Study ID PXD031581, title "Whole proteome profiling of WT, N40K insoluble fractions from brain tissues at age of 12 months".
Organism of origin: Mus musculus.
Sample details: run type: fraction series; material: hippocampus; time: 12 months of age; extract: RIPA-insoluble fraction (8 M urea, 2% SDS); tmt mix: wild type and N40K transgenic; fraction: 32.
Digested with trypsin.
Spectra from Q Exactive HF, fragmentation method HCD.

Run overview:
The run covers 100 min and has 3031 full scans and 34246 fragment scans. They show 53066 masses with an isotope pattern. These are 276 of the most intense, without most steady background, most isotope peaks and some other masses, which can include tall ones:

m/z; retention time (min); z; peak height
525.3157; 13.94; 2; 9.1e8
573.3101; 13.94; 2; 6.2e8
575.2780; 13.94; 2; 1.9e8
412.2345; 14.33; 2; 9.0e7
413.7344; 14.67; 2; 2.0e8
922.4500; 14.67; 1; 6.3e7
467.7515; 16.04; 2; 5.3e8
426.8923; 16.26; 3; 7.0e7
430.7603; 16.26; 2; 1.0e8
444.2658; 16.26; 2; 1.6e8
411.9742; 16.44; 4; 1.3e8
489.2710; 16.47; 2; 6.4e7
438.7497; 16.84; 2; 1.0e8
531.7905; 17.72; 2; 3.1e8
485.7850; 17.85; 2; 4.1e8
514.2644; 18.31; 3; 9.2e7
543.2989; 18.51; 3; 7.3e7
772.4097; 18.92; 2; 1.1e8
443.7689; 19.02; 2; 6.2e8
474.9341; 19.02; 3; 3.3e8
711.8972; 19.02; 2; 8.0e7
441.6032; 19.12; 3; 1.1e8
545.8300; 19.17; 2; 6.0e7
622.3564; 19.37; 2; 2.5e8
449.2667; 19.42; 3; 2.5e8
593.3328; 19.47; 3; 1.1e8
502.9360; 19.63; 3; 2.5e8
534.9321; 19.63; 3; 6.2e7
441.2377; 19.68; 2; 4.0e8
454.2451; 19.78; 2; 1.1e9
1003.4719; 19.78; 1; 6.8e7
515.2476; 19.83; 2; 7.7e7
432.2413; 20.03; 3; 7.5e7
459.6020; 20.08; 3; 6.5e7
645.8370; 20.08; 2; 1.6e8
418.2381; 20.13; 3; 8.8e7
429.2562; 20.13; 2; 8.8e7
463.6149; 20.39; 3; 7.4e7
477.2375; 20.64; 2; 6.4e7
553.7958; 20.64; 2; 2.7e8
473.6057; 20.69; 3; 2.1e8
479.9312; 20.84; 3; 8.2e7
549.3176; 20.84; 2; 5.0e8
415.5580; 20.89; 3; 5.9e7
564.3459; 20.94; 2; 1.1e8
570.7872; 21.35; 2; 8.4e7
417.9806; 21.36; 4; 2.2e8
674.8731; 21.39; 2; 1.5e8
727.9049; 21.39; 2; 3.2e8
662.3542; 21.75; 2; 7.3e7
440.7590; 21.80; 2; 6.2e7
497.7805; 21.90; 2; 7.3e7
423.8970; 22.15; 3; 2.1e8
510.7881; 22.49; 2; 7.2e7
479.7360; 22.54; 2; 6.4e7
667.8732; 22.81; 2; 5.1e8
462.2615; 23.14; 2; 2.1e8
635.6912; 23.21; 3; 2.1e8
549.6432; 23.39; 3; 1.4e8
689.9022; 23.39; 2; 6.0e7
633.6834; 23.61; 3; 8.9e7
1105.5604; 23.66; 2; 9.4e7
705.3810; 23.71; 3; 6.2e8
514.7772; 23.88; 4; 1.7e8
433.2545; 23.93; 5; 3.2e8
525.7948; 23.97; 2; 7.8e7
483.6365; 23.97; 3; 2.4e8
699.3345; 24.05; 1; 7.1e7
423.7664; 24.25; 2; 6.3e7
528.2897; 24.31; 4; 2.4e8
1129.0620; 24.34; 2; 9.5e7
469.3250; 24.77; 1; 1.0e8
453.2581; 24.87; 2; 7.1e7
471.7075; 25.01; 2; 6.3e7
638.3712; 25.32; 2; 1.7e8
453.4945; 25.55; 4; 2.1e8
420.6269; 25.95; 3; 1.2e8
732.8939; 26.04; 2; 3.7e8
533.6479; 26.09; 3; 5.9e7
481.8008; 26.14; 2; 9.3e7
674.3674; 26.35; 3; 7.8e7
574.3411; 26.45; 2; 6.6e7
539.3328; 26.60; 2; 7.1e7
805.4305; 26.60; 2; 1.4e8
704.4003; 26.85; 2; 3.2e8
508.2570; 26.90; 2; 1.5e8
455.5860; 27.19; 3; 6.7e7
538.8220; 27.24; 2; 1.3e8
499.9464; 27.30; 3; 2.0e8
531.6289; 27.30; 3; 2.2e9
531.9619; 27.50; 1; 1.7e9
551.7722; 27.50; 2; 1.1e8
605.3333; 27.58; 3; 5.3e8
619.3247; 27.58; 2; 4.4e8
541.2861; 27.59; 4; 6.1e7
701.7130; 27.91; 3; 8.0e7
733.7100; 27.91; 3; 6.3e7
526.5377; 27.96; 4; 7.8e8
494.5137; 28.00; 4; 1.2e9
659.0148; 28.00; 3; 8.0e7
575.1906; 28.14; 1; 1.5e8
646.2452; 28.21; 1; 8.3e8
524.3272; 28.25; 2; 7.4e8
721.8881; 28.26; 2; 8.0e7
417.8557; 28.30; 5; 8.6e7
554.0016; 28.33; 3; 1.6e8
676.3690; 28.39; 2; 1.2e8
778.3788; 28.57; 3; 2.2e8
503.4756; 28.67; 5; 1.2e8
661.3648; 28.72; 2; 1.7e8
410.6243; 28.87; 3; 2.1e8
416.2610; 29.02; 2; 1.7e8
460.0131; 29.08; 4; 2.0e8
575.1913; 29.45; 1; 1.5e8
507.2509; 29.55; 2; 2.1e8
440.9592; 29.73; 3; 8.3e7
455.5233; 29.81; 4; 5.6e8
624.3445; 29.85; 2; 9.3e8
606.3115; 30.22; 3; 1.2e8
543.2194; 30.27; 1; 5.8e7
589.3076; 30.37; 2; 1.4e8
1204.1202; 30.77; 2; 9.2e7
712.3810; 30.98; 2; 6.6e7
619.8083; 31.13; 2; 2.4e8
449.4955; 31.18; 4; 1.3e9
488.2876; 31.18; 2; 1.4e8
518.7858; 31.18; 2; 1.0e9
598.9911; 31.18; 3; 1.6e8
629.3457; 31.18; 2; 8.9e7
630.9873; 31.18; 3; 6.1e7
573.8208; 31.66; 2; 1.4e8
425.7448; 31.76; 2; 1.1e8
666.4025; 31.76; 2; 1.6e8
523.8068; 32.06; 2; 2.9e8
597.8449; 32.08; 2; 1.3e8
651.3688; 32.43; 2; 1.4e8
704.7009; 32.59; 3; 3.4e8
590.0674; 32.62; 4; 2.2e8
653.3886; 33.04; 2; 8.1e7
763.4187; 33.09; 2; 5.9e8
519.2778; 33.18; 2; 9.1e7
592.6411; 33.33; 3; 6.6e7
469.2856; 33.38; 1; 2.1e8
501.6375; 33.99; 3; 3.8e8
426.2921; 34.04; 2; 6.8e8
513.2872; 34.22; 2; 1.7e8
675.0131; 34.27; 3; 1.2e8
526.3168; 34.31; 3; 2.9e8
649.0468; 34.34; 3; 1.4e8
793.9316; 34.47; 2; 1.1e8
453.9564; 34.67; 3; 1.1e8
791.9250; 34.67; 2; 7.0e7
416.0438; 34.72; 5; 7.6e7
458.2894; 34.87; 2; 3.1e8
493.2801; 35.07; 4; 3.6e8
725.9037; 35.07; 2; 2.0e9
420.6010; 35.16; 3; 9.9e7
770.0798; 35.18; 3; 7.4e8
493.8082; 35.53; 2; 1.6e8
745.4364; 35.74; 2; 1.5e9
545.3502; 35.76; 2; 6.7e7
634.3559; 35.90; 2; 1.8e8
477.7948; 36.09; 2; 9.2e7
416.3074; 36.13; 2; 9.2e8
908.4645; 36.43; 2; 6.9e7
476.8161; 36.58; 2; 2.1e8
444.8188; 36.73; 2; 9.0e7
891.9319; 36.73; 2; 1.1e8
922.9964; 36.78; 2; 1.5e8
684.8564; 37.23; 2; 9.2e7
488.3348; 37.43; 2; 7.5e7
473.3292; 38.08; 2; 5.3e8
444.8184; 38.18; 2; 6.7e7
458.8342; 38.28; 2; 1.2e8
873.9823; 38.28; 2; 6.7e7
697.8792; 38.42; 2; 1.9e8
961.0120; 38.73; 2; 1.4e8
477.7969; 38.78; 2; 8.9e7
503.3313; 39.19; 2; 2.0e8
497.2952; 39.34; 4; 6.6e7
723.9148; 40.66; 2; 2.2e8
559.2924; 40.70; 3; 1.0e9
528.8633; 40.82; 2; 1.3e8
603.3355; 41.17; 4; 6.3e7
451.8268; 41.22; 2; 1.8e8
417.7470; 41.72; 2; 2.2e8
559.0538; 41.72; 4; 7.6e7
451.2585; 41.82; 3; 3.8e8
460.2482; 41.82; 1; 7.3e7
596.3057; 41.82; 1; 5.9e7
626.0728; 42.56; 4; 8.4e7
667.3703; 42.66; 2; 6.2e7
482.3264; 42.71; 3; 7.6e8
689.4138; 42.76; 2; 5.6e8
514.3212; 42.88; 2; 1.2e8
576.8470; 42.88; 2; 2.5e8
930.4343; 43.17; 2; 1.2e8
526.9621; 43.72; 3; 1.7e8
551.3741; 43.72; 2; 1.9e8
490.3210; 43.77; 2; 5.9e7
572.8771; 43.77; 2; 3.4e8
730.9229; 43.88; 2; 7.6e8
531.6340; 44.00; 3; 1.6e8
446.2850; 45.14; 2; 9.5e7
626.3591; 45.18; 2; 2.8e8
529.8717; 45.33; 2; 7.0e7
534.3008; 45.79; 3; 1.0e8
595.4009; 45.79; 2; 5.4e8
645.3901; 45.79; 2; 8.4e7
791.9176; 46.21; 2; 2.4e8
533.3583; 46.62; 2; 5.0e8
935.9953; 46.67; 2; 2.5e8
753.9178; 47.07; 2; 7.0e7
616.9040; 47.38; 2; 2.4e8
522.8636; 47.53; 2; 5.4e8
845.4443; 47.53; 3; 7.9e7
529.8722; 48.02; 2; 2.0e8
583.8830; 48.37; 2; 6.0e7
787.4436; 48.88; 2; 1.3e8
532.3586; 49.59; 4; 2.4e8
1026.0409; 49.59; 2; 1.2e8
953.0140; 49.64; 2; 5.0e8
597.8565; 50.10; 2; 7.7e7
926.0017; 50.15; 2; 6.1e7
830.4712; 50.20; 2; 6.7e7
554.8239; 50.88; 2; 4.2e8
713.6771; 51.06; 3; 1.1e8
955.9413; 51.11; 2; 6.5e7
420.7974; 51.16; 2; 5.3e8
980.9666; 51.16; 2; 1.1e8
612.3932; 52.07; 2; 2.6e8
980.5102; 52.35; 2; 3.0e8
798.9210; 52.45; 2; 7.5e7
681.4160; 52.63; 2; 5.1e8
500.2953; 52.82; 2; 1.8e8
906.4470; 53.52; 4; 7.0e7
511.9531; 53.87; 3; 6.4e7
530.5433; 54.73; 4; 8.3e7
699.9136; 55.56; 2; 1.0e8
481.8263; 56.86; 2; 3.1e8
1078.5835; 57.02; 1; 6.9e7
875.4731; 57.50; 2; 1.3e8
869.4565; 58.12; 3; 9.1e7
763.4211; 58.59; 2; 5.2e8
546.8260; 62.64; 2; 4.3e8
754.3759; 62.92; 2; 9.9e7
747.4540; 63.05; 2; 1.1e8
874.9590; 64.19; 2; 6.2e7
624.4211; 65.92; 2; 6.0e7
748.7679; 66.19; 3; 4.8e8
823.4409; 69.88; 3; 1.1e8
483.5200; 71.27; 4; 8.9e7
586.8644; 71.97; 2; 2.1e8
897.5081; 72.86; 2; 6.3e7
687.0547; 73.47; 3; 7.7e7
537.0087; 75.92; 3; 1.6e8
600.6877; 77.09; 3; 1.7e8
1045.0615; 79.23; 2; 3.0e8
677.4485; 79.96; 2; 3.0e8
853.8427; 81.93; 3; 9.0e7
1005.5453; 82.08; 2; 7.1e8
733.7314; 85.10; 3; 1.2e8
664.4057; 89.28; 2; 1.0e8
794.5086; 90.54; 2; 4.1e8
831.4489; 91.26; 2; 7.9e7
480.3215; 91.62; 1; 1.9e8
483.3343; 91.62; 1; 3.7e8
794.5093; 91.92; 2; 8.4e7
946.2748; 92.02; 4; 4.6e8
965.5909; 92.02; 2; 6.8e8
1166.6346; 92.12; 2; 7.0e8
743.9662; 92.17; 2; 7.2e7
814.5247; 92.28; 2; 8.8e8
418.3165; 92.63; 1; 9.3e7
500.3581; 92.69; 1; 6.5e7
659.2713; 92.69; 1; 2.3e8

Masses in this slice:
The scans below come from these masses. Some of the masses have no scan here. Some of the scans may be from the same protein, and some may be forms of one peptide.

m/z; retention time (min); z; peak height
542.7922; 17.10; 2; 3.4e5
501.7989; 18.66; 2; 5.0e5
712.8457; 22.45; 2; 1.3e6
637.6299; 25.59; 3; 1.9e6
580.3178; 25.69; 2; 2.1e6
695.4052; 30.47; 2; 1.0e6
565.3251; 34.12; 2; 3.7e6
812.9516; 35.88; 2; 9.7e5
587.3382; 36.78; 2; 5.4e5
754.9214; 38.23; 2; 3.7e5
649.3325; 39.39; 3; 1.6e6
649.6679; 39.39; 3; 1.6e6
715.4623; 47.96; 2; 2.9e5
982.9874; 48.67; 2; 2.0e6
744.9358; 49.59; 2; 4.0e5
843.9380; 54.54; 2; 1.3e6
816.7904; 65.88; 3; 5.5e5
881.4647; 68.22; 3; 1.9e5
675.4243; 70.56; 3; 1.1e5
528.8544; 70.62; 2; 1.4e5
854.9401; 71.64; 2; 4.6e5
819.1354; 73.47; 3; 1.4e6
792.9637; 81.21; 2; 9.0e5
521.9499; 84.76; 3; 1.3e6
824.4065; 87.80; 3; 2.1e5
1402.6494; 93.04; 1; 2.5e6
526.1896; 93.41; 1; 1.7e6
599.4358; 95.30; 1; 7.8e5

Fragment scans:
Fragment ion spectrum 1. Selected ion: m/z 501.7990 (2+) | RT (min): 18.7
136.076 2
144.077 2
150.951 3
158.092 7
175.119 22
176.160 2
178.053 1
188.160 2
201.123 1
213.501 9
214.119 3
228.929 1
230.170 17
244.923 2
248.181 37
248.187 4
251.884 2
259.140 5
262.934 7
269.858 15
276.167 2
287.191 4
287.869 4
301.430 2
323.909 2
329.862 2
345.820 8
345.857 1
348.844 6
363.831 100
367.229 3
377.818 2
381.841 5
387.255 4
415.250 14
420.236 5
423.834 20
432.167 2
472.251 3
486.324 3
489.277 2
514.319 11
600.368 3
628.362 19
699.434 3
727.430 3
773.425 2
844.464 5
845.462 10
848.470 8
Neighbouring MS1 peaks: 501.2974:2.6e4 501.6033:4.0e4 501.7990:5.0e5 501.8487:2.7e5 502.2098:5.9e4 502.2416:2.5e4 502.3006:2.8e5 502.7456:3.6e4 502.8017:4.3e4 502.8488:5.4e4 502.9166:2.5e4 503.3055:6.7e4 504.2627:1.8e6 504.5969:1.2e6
Best hit: [TMT6plex]-GQVNVTR (99%)
From: cGMP-dependent protein kinase 1 (Prkg1, P0C605)
Fragment ions:
  175.119 y1
  276.167 y2
  489.277 y4
  287.191 b1
  415.250 b2
  514.319 b3
  628.362 b4
  727.430 b5
  158.092 y1-NH3
  259.140 y2-NH3
  472.251 y4-NH3
  387.255 a2
  486.324 a3
  600.368 a4
  699.434 a5
  230.170 tag ion

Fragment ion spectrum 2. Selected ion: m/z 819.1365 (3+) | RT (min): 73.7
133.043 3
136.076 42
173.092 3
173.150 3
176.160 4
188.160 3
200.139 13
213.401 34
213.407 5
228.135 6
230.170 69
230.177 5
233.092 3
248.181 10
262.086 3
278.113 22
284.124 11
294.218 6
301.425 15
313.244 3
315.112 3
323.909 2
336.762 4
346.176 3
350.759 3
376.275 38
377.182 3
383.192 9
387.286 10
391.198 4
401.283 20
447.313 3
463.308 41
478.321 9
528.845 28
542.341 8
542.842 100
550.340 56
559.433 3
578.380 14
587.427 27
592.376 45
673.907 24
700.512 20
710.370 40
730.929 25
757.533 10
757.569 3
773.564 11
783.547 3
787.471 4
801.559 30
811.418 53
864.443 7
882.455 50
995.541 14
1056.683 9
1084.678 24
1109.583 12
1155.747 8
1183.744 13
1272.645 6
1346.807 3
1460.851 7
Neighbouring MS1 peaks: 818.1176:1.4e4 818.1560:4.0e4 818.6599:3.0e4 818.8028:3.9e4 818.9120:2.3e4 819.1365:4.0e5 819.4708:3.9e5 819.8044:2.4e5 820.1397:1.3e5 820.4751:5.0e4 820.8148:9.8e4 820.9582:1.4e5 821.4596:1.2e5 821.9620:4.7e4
Best hit: [TMT6plex]-K[TMT6plex]LTPGEVYNLATC[Carbamidomethyl]SSK[TMT6plex] (99%)
From: Neuronal pentraxin-1 (Nptx1, Q62443)
Fragment ions:
  376.275 y1
  463.308 y2
  550.340 y3
  710.370 y4
  811.418 y5
  882.455 y6
  995.541 y7
  1109.583 y8
  1272.645 y9
  587.427 b1
  294.218 b1++
  700.512 b2
  350.759 b2++
  801.559 b3
  401.283 b3++
  478.321 b5++
  1084.678 b6
  542.842 b6++
  1183.744 b7
  592.376 b7++
  1346.807 b8
  673.907 b8++
  1460.851 b9
  730.929 b9++
  787.471 b10++
  864.443 y6-H2O
  783.547 b3-H2O
  559.433 a1
  773.564 a3
  1056.683 a6
  1155.747 a7
  173.092 internal AT
  200.139 internal NL-CO
  228.135 internal NL
  262.086 internal TC[Carbamidomethyl]
  278.113 internal YN
  284.124 internal PGE
  377.182 internal VYN
  383.192 internal PGEV
  391.198 internal YNL
  133.043 Imm-C(cam)
  136.076 Imm-Y
  230.170 tag ion

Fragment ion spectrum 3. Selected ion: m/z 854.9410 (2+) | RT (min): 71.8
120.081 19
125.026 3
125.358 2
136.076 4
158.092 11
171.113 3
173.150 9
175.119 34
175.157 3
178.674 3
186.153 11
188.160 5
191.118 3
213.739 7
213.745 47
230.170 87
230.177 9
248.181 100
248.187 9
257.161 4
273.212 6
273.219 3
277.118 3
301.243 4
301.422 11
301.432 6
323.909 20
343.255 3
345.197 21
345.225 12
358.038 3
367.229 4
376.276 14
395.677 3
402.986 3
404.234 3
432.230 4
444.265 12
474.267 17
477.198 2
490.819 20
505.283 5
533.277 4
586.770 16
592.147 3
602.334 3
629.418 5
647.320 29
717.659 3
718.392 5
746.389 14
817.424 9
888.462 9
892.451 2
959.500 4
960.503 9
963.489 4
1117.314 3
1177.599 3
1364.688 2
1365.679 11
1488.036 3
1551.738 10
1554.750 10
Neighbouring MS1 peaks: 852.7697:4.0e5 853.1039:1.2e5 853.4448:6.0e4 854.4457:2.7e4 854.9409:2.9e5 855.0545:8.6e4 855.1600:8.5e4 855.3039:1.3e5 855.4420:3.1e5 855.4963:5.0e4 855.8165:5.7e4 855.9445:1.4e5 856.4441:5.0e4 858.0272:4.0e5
Best hit: [TMT6plex]-DSTNVAAAFEEAVR (99%)
From: Ras-related protein Rab-9A (Rab9a, Q9R0M6)
Fragment ions:
  175.119 y1
  345.225 y3
  474.267 y4
  892.451 y8
  963.489 y9
  1364.688 y13
  345.197 b1
  432.230 b2
  533.277 b3
  647.320 b4
  746.389 b5
  817.424 b6
  888.462 b7
  959.500 b8
  158.092 y1-NH3
  257.161 y2-NH3
  404.234 a2
  505.283 a3
  718.392 a5
  477.198 internal AFEE
  120.081 Imm-F
  230.170 tag ion

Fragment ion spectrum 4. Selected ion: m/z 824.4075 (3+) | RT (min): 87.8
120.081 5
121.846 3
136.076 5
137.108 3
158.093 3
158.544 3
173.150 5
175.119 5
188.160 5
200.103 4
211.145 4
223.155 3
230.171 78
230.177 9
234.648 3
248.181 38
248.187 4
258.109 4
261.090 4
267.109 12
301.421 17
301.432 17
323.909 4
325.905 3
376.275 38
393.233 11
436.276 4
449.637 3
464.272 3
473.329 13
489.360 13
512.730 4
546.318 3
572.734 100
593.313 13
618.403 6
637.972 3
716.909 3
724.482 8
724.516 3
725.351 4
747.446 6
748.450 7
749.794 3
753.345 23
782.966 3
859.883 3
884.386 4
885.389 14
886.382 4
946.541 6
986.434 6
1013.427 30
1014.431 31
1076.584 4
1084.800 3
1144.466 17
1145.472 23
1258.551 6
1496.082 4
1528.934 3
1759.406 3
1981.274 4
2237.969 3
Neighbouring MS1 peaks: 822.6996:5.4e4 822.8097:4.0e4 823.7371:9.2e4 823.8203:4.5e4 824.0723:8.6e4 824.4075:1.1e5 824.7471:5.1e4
Best hit: [TMT6plex]-YAEC[Carbamidomethyl]MEMLHEAQEELK[TMT6plex] at M+2 (99%)
From: Trafficking kinesin-binding protein 1 (Trak1, Q6PD31)
Fragment ions:
  376.275 y1
  489.360 y2
  618.403 y3
  747.446 y4
  946.541 y6
  393.233 b1
  464.272 b2
  593.313 b3
  753.345 b4
  884.386 b5
  1013.427 b6
  1144.466 b7
  436.276 a2
  725.351 a4
  136.076 Imm-Y
  230.171 tag ion
  748.450 y4 iso1
  885.389 b5 iso1
  1014.431 b6 iso1
  1145.472 b7 iso1

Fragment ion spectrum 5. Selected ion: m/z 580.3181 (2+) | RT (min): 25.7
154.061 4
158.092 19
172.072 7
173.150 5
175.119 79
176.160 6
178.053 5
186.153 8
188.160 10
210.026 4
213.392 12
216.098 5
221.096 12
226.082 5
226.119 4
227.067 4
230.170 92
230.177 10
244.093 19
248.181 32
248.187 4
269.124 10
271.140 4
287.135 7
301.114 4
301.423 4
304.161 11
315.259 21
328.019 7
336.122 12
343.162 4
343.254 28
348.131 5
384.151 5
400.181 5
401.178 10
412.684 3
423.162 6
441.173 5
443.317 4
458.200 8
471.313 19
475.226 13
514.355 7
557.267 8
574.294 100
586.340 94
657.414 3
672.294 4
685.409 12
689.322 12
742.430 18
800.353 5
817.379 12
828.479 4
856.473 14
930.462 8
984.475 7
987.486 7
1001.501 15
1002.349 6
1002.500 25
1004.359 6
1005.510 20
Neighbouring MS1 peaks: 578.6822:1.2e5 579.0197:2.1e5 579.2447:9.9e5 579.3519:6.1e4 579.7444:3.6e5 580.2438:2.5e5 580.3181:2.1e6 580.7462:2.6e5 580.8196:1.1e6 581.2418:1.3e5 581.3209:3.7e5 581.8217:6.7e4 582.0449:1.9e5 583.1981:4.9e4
Best hit: [TMT6plex]-LQDVGNER (99%)
From: Threonine synthase-like 1 (Thnsl1, Q8BH55)
Fragment ions:
  175.119 y1
  304.161 y2
  475.226 y4
  574.294 y5
  689.322 y6
  817.379 y7
  343.254 b1
  471.313 b2
  586.340 b3
  685.409 b4
  742.430 b5
  856.473 b6
  158.092 y1-NH3
  287.135 y2-NH3
  401.178 y3-NH3
  458.200 y4-NH3
  557.267 y5-NH3
  672.294 y6-NH3
  800.353 y7-NH3
  315.259 a1
  443.317 a2
  657.414 a4
  828.479 a6
  172.072 internal GN
  216.098 internal QD-CO
  244.093 internal QD
  271.140 internal VGN
  301.114 internal GNE
  343.162 internal QDV
  400.181 internal QDVG
  230.170 tag ion

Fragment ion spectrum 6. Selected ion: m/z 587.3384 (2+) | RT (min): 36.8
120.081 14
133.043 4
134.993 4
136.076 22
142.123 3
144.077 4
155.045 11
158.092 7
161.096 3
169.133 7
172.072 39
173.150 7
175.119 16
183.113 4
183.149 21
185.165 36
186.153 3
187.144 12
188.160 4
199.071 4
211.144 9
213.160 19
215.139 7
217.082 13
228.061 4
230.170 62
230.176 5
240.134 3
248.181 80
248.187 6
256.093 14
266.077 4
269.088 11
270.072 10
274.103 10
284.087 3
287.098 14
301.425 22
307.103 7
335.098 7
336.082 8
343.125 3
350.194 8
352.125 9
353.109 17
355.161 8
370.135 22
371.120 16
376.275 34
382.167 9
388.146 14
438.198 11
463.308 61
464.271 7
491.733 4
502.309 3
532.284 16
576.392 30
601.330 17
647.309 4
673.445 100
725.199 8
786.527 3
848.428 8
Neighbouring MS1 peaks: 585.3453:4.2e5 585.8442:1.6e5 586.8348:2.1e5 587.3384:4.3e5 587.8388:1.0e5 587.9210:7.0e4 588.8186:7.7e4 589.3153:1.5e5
Best hit: NGDTLPLSK[TMT6plex] (99%)
From: U3 small nucleolar RNA-associated protein 4 homolog (Utp4, Q8R2N2)
Fragment ions:
  376.275 y1
  463.308 y2
  576.392 y3
  673.445 y4
  786.527 y5
  172.072 b2
  287.098 b3
  388.146 b4
  155.045 b2-NH3
  269.088 b3-H2O
  270.072 b3-NH3
  370.135 b4-H2O
  371.120 b4-NH3
  144.077 a2
  256.093 internal GDT-H2O
  274.103 internal GDT
  230.170 tag ion

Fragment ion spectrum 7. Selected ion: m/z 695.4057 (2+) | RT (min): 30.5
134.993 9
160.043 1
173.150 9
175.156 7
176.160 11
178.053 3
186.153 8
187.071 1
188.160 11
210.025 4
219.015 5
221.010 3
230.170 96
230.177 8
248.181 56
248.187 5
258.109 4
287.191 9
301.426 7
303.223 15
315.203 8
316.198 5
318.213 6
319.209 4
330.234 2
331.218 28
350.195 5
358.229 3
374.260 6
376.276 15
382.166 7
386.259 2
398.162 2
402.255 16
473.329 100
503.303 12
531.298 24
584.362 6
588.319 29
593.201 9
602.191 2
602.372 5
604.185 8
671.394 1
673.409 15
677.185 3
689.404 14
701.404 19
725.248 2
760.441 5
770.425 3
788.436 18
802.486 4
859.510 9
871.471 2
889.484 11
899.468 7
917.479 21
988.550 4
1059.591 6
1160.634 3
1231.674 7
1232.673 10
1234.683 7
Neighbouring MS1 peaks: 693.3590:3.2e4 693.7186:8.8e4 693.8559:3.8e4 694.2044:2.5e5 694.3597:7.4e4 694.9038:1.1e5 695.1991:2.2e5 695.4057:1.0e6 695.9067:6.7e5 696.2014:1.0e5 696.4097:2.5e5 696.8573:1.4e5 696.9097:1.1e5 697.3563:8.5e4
Best hit: [TMT6plex]-TAEGLSEPK[TMT6plex] (99%)
From: BTB/POZ domain-containing protein KCTD3 (Kctd3, Q8BFX3)
Fragment ions:
  376.276 y1
  473.329 y2
  602.372 y3
  689.404 y4
  802.486 y5
  859.510 y6
  988.550 y7
  1059.591 y8
  331.218 b1
  402.255 b2
  531.298 b3
  588.319 b4
  701.404 b5
  788.436 b6
  917.479 b7
  584.362 y3-H2O
  671.394 y4-H2O
  770.425 b6-H2O
  899.468 b7-H2O
  303.223 a1
  374.260 a2
  503.303 a3
  673.409 a5
  760.441 a6
  889.484 a7
  187.071 internal EG
  258.109 internal AEG
  230.170 tag ion

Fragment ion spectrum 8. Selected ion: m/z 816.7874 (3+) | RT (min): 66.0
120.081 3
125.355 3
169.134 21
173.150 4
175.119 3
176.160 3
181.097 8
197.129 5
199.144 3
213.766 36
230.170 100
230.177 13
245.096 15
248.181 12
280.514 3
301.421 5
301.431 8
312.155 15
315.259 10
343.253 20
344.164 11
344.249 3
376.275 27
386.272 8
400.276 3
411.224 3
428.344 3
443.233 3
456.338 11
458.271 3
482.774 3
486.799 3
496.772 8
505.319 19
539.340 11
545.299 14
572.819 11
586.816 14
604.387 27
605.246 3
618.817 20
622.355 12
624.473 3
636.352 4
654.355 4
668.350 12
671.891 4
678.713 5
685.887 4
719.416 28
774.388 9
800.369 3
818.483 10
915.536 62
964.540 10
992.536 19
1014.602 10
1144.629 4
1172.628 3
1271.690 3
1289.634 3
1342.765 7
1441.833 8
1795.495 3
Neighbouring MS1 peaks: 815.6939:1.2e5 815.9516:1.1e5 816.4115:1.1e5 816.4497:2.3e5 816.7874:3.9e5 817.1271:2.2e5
Best hit: [TMT6plex]-RPEGPPEPM[Oxidation]VVVPVDVEK[TMT6plex] (90%)
From: Protein-tyrosine kinase 2-beta (Ptk2b, Q9QVP9)
Fragment ions:
  376.275 y1
  505.319 y2
  604.387 y3
  719.416 y4
  818.483 y5
  915.536 y6
  458.271 y6++
  1014.602 y7
  386.272 b1
  992.536 b7
  496.772 b7++
  545.299 b8++
  618.817 b9++
  668.350 b10++
  1172.628 b9-CH4SO
  1271.690 b10-CH4SO
  964.540 a7
  312.155 internal PVD
  344.164 internal PM[Oxidation]V
  411.224 internal VPVD
  443.233 internal PM[Oxidation]VV
  230.170 tag ion

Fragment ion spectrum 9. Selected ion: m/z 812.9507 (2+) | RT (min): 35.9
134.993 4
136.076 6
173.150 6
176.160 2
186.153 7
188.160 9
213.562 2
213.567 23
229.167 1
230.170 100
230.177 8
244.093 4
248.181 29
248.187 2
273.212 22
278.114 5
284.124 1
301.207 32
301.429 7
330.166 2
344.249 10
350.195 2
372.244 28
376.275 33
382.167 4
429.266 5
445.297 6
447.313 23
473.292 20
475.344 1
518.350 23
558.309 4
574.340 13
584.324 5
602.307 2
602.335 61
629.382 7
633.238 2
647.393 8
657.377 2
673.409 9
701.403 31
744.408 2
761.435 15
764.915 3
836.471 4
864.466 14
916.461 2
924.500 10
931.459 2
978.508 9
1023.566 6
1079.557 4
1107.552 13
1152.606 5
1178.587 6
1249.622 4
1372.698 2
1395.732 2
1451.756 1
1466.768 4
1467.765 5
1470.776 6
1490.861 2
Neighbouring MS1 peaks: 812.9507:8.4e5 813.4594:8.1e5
Best hit: [TMT6plex]-AATEVYNEAAK[TMT6plex] (99%)
From: BBSome complex member BBS4 (Bbs4, Q8C1Z7)
Fragment ions:
  376.275 y1
  447.313 y2
  518.350 y3
  647.393 y4
  761.435 y5
  924.500 y6
  1023.566 y7
  1152.606 y8
  301.207 b1
  372.244 b2
  473.292 b3
  602.335 b4
  701.403 b5
  864.466 b6
  978.508 b7
  1107.552 b8
  1178.587 b9
  1249.622 b10
  629.382 y4-H2O
  744.408 y5-NH3
  584.324 b4-H2O
  273.212 a1
  344.249 a2
  445.297 a3
  574.340 a4
  673.409 a5
  836.471 a6
  1079.557 a8
  244.093 internal NE
  278.114 internal YN
  330.166 internal TEV
  136.076 Imm-Y
  230.170 tag ion

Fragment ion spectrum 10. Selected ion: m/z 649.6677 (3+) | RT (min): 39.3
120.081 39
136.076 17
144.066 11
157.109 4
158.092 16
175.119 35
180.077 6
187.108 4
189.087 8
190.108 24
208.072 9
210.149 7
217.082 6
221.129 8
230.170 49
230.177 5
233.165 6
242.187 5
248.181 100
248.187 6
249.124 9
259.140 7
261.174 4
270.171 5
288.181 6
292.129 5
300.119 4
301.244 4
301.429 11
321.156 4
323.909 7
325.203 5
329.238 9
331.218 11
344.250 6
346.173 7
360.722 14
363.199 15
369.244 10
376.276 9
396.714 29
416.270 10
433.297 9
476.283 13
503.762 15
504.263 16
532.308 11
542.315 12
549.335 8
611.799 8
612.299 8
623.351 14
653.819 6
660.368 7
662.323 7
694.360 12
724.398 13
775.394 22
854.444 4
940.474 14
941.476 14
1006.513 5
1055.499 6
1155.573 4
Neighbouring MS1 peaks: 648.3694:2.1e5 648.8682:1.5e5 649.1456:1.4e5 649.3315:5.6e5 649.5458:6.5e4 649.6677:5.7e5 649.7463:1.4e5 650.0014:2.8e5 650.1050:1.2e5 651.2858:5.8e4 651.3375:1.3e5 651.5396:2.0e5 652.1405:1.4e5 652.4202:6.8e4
Best hit: [TMT6plex]-RYQDVDSETFISTR at M+1 (99%)
From: Threonine synthase-like 1 (Thnsl1, Q8BH55)
Fragment ions:
  175.119 y1
  363.199 y3
  476.283 y4
  623.351 y5
  724.398 y6
  940.474 y8
  1055.499 y9
  549.335 b2
  396.714 b4++
  1006.513 b6
  503.762 b6++
  611.799 b8++
  662.323 b9++
  157.109 y1-H2O
  158.092 y1-NH3
  259.140 y2-NH3
  346.173 y3-NH3
  532.308 b2-NH3
  660.368 b3-NH3
  775.394 b4-NH3
  189.087 internal ST
  217.082 internal SE
  221.129 internal TF-CO
  249.124 internal TF
  292.129 internal YQ
  120.081 Imm-F
  136.076 Imm-Y
  230.170 tag ion
  504.263 b6++ iso1
  612.299 b8++ iso1
  941.476 y8 iso1

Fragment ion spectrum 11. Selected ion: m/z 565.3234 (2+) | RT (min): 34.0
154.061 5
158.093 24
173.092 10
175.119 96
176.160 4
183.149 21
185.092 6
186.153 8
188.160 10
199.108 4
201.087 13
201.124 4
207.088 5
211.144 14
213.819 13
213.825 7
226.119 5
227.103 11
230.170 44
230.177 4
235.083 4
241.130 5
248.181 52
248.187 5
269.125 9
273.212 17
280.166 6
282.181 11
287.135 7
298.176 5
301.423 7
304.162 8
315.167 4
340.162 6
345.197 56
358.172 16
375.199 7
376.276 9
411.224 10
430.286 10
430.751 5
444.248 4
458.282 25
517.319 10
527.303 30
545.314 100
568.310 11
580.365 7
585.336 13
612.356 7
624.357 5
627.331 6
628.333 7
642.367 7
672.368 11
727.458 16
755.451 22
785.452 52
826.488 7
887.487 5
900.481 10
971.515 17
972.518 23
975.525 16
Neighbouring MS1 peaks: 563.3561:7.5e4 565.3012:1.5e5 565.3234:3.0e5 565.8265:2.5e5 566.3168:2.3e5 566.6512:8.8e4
Best hit: [TMT6plex]-DLSPIAER (99%)
From: Voltage-gated potassium channel subunit beta-1 (Kcnab1, P63143)
Fragment ions:
  175.119 y1
  304.162 y2
  375.199 y3
  585.336 y5
  672.368 y6
  785.452 y7
  345.197 b1
  458.282 b2
  545.314 b3
  642.367 b4
  755.451 b5
  826.488 b6
  158.093 y1-NH3
  287.135 y2-NH3
  358.172 y3-NH3
  568.310 y5-NH3
  527.303 b3-H2O
  624.357 b4-H2O
  430.286 a2
  517.319 a3
  727.458 a5
  173.092 internal AE-CO
  183.149 internal PI-CO
  185.092 internal SP
  201.087 internal AE
  201.124 internal LS
  211.144 internal PI
  280.166 internal LSP-H2O
  282.181 internal PIA
  298.176 internal LSP
  411.224 internal PIAE
  230.170 tag ion

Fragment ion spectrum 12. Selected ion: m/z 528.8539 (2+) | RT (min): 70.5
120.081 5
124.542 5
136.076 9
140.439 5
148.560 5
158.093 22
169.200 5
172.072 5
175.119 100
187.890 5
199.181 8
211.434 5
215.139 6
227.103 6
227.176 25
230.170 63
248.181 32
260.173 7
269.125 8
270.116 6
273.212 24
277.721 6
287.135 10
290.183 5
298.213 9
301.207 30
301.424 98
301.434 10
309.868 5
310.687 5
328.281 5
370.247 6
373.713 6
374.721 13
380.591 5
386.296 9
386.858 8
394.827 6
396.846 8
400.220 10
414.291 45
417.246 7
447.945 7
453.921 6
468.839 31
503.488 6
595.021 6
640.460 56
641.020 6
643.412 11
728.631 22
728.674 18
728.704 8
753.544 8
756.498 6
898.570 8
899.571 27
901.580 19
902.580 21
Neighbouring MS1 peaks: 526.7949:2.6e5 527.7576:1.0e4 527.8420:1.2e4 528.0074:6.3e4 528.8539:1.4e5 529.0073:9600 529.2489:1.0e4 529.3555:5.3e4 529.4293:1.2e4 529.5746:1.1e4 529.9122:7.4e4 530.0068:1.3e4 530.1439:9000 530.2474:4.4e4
Best hit: [TMT6plex]-ALLLLER (95%)
From: AP-5 complex subunit zeta-1 (Ap5z1, Q3U829) (or a close relative)
Fragment ions:
  175.119 y1
  417.246 y3
  643.412 y5
  756.498 y6
  301.207 b1
  414.291 b2
  640.460 b4
  753.544 b5
  158.093 y1-NH3
  287.135 y2-NH3
  400.220 y3-NH3
  273.212 a1
  386.296 a2
  230.170 tag ion

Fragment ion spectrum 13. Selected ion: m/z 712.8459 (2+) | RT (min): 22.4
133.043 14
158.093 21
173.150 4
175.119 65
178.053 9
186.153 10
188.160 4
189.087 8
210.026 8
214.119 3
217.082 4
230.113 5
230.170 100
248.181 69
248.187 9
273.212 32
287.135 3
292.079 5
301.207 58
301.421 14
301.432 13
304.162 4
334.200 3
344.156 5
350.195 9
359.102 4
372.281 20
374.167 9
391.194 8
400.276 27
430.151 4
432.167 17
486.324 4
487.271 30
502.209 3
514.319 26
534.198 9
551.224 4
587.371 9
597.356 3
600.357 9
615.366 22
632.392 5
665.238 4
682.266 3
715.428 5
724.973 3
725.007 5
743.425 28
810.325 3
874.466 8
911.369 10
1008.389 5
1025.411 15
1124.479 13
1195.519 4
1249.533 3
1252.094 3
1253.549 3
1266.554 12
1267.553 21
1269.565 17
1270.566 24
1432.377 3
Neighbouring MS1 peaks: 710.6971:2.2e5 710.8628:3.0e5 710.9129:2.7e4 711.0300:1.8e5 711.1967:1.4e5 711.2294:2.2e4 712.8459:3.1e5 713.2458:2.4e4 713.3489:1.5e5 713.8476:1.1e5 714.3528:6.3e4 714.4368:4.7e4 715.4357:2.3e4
Best hit: [TMT6plex]-AVNTQMC[Carbamidomethyl]SER (99%)
From: Centrosomal protein of 131 kDa (Cep131, Q62036)
Fragment ions:
  175.119 y1
  304.162 y2
  391.194 y3
  551.224 y4
  682.266 y5
  810.325 y6
  911.369 y7
  1025.411 y8
  1124.479 y9
  301.207 b1
  400.276 b2
  514.319 b3
  615.366 b4
  743.425 b5
  874.466 b6
  158.093 y1-NH3
  287.135 y2-NH3
  374.167 y3-NH3
  534.198 y4-NH3
  665.238 y5-NH3
  1008.389 y8-NH3
  597.356 b4-H2O
  273.212 a1
  372.281 a2
  486.324 a3
  587.371 a4
  715.428 a5
  189.087 internal SE-CO
  214.119 internal VN
  217.082 internal SE
  230.113 internal TQ
  292.079 internal MC[Carbamidomethyl]
  344.156 internal NTQ
  133.043 Imm-C(cam)
  230.170 tag ion

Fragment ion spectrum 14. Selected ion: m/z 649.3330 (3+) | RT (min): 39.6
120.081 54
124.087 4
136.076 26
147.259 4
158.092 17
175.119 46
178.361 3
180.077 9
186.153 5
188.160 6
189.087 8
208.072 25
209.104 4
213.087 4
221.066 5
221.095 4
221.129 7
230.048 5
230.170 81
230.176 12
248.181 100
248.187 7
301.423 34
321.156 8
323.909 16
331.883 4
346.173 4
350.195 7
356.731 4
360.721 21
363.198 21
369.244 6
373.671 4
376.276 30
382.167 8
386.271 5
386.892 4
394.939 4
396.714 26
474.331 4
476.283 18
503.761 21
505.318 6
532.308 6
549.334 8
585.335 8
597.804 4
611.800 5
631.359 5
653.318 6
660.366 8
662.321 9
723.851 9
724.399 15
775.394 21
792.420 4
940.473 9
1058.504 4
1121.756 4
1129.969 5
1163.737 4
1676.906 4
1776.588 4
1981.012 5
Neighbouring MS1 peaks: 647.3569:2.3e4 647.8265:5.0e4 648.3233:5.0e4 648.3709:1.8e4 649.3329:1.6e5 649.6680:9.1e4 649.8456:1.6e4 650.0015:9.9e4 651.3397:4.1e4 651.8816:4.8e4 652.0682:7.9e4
Best hit: [TMT6plex]-RYQDVDSETFISTR (99%)
From: Threonine synthase-like 1 (Thnsl1, Q8BH55)
Fragment ions:
  175.119 y1
  363.198 y3
  476.283 y4
  724.399 y6
  940.473 y8
  386.271 b1
  549.334 b2
  792.420 b4
  396.714 b4++
  503.761 b6++
  611.800 b8++
  662.321 b9++
  158.092 y1-NH3
  346.173 y3-NH3
  532.308 b2-NH3
  660.366 b3-NH3
  775.394 b4-NH3
  653.318 b9-H2O++
  120.081 Imm-F
  136.076 Imm-Y
  230.170 tag ion

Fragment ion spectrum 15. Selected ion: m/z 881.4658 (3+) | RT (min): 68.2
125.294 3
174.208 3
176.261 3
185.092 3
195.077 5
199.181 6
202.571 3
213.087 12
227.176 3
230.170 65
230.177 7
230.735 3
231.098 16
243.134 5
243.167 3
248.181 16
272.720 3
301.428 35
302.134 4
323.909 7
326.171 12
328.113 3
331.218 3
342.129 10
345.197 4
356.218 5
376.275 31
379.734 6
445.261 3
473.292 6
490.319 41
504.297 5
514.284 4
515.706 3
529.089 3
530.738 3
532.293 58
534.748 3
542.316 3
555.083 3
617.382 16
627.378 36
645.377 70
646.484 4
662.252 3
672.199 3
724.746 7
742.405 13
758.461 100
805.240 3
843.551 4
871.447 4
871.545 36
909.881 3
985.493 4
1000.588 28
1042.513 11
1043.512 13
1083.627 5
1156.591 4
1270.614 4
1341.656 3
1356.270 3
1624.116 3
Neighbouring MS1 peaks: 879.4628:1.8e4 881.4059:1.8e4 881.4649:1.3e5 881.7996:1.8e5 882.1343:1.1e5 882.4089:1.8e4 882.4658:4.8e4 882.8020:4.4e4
Best hit: [TMT6plex]-TNSILLETEAADLGNEDHNK[TMT6plex] (99%)
From: Trafficking kinesin-binding protein 1 (Trak1, Q6PD31)
Fragment ions:
  376.275 y1
  490.319 y2
  627.378 y3
  742.405 y4
  871.447 y5
  985.493 y6
  1042.513 y7
  1270.614 y9
  1341.656 y10
  1156.591 y19++
  331.218 b1
  445.261 b2
  532.293 b3
  645.377 b4
  758.461 b5
  871.545 b6
  1000.588 b7
  473.292 y2-NH3
  514.284 b3-H2O
  1083.627 b8-H2O
  504.297 a3
  617.382 a4
  843.551 a6
  199.181 internal IL-CO
  213.087 internal ET-H2O
  227.176 internal IL
  231.098 internal ET
  243.134 internal LE
  302.134 internal TEA
  356.218 internal LLE
  230.170 tag ion
  1043.512 y7 iso1

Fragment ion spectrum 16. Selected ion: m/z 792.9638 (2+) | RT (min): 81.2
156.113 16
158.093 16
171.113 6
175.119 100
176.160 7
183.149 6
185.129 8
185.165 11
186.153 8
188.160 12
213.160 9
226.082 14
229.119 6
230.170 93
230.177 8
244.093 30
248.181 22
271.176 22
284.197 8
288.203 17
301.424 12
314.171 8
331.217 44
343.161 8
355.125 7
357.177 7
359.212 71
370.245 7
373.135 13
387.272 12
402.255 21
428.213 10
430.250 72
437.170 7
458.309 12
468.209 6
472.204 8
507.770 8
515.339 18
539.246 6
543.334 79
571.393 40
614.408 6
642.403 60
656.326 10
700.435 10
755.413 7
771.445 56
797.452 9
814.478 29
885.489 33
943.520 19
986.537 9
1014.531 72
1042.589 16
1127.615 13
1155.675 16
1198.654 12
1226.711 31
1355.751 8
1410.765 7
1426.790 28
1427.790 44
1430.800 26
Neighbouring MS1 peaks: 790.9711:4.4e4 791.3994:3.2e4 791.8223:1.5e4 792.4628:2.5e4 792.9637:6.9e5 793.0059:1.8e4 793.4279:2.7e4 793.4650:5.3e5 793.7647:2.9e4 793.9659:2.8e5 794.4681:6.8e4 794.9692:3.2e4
Best hit: [TMT6plex]-EALVENEIAVLR (99%)
From: Calcium/calmodulin-dependent protein kinase type 1B (Pnck, Q9QYK9)
Fragment ions:
  175.119 y1
  288.203 y2
  387.272 y3
  458.309 y4
  571.393 y5
  700.435 y6
  814.478 y7
  943.520 y8
  1042.589 y9
  1155.675 y10
  1226.711 y11
  359.212 b1
  430.250 b2
  543.334 b3
  642.403 b4
  771.445 b5
  885.489 b6
  1014.531 b7
  1127.615 b8
  1198.654 b9
  158.093 y1-NH3
  271.176 y2-NH3
  370.245 y3-NH3
  797.452 y7-NH3
  331.217 a1
  402.255 a2
  515.339 a3
  614.408 a4
  986.537 a7
  171.113 internal AV
  185.129 internal AL
  185.165 internal LV-CO
  213.160 internal LV
  226.082 internal EN-H2O
  229.119 internal VE
  244.093 internal EN
  284.197 internal ALV
  314.171 internal EIA
  343.161 internal VEN
  355.125 internal ENE-H2O
  357.177 internal NEI
  373.135 internal ENE
  428.213 internal NEIA
  472.204 internal VENE
  230.170 tag ion

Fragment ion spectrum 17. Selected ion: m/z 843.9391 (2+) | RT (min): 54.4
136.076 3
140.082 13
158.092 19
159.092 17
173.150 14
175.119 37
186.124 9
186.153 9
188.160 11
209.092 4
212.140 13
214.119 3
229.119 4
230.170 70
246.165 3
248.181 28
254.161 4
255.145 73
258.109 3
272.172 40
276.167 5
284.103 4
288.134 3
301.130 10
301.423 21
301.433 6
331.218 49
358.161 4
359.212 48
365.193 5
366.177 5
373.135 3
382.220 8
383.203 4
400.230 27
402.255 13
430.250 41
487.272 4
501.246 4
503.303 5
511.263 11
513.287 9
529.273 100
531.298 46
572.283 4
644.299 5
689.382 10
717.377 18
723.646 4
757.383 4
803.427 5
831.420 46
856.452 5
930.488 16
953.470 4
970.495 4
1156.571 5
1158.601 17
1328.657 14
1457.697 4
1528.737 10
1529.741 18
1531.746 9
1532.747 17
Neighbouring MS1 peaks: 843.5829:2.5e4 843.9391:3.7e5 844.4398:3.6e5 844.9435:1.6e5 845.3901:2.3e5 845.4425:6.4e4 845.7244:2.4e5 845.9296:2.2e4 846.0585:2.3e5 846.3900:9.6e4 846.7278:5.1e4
Best hit: [TMT6plex]-EATWNVLDEQPR (99%)
From: Centrosomal protein of 131 kDa (Cep131, Q62036)
Fragment ions:
  175.119 y1
  272.172 y2
  400.230 y3
  529.273 y4
  644.299 y5
  757.383 y6
  856.452 y7
  970.495 y8
  1156.571 y9
  1328.657 y11
  359.212 b1
  430.250 b2
  531.298 b3
  717.377 b4
  831.420 b5
  930.488 b6
  1158.601 b8
  158.092 y1-NH3
  254.161 y2-H2O
  255.145 y2-NH3
  382.220 y3-H2O
  383.203 y3-NH3
  511.263 y4-H2O
  953.470 y8-NH3
  513.287 b3-H2O
  331.218 a1
  402.255 a2
  503.303 a3
  689.382 a4
  803.427 a5
  186.124 internal NV-CO
  214.119 internal NV
  229.119 internal LD
  258.109 internal EQ
  288.134 internal TW
  301.130 internal WN
  358.161 internal LDE
  373.135 internal DEQ
  501.246 internal TWNV
  159.092 Imm-W
  230.170 tag ion

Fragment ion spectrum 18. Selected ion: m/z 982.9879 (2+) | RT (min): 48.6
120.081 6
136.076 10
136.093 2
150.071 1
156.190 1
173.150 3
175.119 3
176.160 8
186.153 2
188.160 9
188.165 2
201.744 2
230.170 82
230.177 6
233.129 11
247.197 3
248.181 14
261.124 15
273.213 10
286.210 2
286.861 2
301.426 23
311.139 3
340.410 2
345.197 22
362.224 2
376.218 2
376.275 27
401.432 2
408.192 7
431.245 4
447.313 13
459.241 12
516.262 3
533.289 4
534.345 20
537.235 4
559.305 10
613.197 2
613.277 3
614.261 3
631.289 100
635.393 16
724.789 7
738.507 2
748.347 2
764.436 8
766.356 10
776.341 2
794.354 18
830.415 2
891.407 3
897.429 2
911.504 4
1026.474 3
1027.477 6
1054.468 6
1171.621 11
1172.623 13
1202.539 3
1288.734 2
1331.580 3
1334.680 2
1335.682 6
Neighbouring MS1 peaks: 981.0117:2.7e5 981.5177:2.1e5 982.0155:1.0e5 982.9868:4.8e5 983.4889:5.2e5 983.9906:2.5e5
Best hit: [TMT6plex]-DNGDYPYFETSAK[TMT6plex] (99%)
From: Ras-related protein Rab-9A (Rab9a, Q9R0M6)
Fragment ions:
  376.275 y1
  447.313 y2
  534.345 y3
  635.393 y4
  764.436 y5
  911.504 y6
  1171.621 y8
  1334.680 y9
  345.197 b1
  459.241 b2
  516.262 b3
  631.289 b4
  794.354 b5
  891.407 b6
  1054.468 b7
  613.277 b4-H2O
  614.261 b4-NH3
  776.341 b5-H2O
  431.245 a2
  766.356 a5
  1026.474 a7
  233.129 internal YP-CO
  261.124 internal YP
  311.139 internal YF
  408.192 internal PYF
  537.235 internal PYFE
  120.081 Imm-F
  136.076 Imm-Y
  230.170 tag ion
  1172.623 y8 iso1

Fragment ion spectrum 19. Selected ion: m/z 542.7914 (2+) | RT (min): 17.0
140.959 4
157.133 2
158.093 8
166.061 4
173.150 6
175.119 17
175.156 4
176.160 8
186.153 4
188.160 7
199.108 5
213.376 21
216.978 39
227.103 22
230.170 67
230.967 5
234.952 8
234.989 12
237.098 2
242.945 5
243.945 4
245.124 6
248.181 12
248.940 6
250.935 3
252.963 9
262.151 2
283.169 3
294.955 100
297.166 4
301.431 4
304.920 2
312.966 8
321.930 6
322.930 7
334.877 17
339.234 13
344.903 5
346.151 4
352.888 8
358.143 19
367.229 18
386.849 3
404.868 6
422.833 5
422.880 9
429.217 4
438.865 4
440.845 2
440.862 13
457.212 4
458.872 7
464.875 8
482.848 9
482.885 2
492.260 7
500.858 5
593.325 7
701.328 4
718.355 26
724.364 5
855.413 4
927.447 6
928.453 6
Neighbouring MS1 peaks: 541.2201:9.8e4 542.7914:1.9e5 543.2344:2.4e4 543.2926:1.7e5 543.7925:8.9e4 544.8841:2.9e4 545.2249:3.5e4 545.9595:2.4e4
Best hit: [TMT6plex]-HPEMVSR (98%)
From: Mast cell carboxypeptidase A (Cpa3, P15089)
Fragment ions:
  175.119 y1
  262.151 y2
  492.260 y4
  718.355 y6
  367.229 b1
  593.325 b3
  724.364 b4
  158.093 y1-NH3
  245.124 y2-NH3
  701.328 y6-NH3
  339.234 a1
  230.170 tag ion

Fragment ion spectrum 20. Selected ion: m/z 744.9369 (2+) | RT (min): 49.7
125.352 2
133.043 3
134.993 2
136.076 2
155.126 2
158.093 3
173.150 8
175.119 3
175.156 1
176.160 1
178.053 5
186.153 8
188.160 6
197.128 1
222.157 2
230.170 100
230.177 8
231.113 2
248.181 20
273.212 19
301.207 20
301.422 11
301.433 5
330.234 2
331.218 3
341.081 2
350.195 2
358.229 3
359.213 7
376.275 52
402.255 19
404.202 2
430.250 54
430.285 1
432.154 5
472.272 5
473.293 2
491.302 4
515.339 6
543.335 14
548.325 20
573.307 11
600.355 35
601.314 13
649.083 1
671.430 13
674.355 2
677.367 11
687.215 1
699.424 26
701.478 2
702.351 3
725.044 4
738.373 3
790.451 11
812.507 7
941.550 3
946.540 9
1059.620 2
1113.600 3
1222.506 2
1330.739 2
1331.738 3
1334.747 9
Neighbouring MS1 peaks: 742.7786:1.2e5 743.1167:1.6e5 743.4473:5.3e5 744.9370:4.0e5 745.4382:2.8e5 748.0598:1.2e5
Best hit: [TMT6plex]-AEIGVIEGDK[TMT6plex] (99%)
From: Advillin (Avil, O88398)
Fragment ions:
  376.275 y1
  491.302 y2
  548.325 y3
  677.367 y4
  790.451 y5
  946.540 y7
  1059.620 y8
  301.207 b1
  430.250 b2
  543.335 b3
  600.355 b4
  699.424 b5
  812.507 b6
  941.550 b7
  1113.600 b9
  473.293 y2-H2O
  273.212 a1
  402.255 a2
  515.339 a3
  671.430 a5
  230.170 tag ion

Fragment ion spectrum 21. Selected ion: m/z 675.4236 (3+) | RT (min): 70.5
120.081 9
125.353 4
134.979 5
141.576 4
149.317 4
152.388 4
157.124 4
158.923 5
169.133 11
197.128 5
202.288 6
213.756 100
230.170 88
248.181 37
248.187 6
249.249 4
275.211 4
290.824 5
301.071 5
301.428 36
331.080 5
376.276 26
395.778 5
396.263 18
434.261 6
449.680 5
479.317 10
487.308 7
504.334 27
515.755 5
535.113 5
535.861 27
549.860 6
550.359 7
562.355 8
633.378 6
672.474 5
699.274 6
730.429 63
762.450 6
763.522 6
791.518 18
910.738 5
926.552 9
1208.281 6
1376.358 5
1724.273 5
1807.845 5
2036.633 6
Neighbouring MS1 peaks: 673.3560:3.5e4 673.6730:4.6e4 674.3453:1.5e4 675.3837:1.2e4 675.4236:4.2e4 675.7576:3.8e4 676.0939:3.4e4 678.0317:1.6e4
Best hit: [TMT6plex]-GFK[TMT6plex]PPIPVPEQK[TMT6plex] (99%)
From: Glucose 1,6-bisphosphate synthase (Pgm2l1, Q8CAA7)
Fragment ions:
  376.276 y1
  504.334 y2
  633.378 y3
  730.429 y4
  926.552 y6
  434.261 b2
  791.518 b3
  396.263 b3++
  549.860 b6++
  487.308 y2-NH3
  763.522 a3
  120.081 Imm-F
  230.170 tag ion
  550.359 b6++ iso1

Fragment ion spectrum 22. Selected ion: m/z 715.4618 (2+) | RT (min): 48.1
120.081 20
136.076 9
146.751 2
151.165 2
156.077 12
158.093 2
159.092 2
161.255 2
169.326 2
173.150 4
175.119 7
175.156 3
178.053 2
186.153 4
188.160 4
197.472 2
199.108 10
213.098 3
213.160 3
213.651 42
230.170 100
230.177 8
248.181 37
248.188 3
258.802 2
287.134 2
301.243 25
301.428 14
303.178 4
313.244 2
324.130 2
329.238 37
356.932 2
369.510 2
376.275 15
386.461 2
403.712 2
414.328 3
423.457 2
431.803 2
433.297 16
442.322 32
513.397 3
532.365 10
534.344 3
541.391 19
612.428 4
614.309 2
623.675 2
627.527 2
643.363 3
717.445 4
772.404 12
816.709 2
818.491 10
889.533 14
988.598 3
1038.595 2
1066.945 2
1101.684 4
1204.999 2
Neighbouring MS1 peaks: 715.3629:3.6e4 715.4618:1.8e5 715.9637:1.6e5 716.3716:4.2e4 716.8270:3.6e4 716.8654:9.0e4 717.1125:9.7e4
Best hit: [TMT6plex]-VLVATGQVGK[TMT6plex] (99%)
From: Echinoderm microtubule-associated protein-like 5 (Eml5, Q8BQM8)
Fragment ions:
  376.275 y1
  433.297 y2
  532.365 y3
  717.445 y5
  818.491 y6
  889.533 y7
  988.598 y8
  1101.684 y9
  329.238 b1
  442.322 b2
  541.391 b3
  612.428 b4
  301.243 a1
  414.328 a2
  513.397 a3
  287.134 internal TGQ
  230.170 tag ion

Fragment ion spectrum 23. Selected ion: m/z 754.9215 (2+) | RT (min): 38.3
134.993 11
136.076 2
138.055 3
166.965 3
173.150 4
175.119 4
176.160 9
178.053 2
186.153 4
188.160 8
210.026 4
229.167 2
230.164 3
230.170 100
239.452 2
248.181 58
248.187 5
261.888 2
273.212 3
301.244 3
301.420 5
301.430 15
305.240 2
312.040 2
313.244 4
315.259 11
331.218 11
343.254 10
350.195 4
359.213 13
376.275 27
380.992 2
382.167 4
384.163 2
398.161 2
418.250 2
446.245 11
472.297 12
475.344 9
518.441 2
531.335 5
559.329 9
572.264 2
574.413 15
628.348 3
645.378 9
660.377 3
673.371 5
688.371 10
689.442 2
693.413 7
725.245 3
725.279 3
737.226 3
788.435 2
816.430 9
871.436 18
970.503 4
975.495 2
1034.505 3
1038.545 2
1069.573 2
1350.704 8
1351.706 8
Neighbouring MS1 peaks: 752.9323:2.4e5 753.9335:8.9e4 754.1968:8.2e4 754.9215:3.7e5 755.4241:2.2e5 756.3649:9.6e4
Best hit: [TMT6plex]-ESLNM[Oxidation]DVVK[TMT6plex] (99%)
From: Kinesin light chain 1 (Klc1, O88447)
Fragment ions:
  376.275 y1
  475.344 y2
  574.413 y3
  689.442 y4
  359.213 b1
  446.245 b2
  559.329 b3
  673.371 b4
  1034.505 b7
  871.436 b6-CH4SO
  970.503 b7-CH4SO
  1069.573 b8-CH4SO
  331.218 a1
  418.250 a2
  531.335 a3
  645.378 a4
  230.170 tag ion

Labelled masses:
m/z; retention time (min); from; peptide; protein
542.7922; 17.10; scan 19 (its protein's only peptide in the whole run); [TMT6plex]-HPEMVSR; Cpa3 (rests on one peptide)
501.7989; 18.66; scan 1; [TMT6plex]-GQVNVTR; Prkg1
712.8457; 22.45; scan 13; [TMT6plex]-AVNTQMC[Carbamidomethyl]SER; Cep131
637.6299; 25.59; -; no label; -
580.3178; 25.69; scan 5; [TMT6plex]-LQDVGNER; Thnsl1
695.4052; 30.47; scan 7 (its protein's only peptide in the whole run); [TMT6plex]-TAEGLSEPK[TMT6plex]; Kctd3 (rests on one peptide)
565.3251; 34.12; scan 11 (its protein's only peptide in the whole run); [TMT6plex]-DLSPIAER; Kcnab1 (rests on one peptide)
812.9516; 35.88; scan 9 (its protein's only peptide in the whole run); [TMT6plex]-AATEVYNEAAK[TMT6plex]; Bbs4 (rests on one peptide)
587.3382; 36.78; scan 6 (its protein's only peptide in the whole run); NGDTLPLSK[TMT6plex]; Utp4 (rests on one peptide)
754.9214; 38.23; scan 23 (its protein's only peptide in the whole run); [TMT6plex]-ESLNM[Oxidation]DVVK[TMT6plex]; Klc1 (rests on one peptide)
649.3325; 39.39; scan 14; [TMT6plex]-RYQDVDSETFISTR; Thnsl1
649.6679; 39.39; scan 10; [TMT6plex]-RYQDVDSETFISTR at M+1; Thnsl1
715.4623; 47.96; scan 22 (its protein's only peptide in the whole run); [TMT6plex]-VLVATGQVGK[TMT6plex]; Eml5 (rests on one peptide)
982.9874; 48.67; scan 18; [TMT6plex]-DNGDYPYFETSAK[TMT6plex]; Rab9a
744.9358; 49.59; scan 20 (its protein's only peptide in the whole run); [TMT6plex]-AEIGVIEGDK[TMT6plex]; Avil (rests on one peptide)
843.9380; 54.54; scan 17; [TMT6plex]-EATWNVLDEQPR; Cep131
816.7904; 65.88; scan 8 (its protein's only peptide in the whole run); [TMT6plex]-RPEGPPEPM[Oxidation]VVVPVDVEK[TMT6plex]; Ptk2b (rests on one peptide)
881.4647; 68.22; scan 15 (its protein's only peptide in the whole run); [TMT6plex]-TNSILLETEAADLGNEDHNK[TMT6plex]; Trak1 (rests on one peptide)
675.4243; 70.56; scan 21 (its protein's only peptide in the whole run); [TMT6plex]-GFK[TMT6plex]PPIPVPEQK[TMT6plex]; Pgm2l1 (rests on one peptide)
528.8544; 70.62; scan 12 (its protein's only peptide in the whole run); [TMT6plex]-ALLLLER; Ap5z1 (or a close relative) (rests on one peptide)
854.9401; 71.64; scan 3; [TMT6plex]-DSTNVAAAFEEAVR; Rab9a
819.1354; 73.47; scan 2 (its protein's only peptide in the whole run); [TMT6plex]-K[TMT6plex]LTPGEVYNLATC[Carbamidomethyl]SSK[TMT6plex]; Nptx1 (rests on one peptide)
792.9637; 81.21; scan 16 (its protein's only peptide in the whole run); [TMT6plex]-EALVENEIAVLR; Pnck (rests on one peptide)
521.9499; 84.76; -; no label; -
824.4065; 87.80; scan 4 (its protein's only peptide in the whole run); [TMT6plex]-YAEC[Carbamidomethyl]MEMLHEAQEELK[TMT6plex] at M+2; Trak1 (rests on one peptide)
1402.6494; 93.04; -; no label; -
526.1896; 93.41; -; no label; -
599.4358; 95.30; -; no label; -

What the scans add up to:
- Scans 3 and 18: 2 peptides of Ras-related protein Rab-9A (Rab9a, Q9R0M6). These scans cover residues 144-170 of its 201 residues.
- Scans 4 and 15: 2 peptides of Trafficking kinesin-binding protein 1 (Trak1, Q6PD31). These scans cover residues 332-347 and 460-479 of its 939 residues.
- Scans 5, 10 and 14: 2 peptides of Threonine synthase-like 1 (Thnsl1, Q8BH55). These scans cover residues 103-110 and 222-235 of its 747 residues.
- Scans 13 and 17: 2 peptides of Centrosomal protein of 131 kDa (Cep131, Q62036). These scans cover residues 123-134 and 961-970 of its 1060 residues.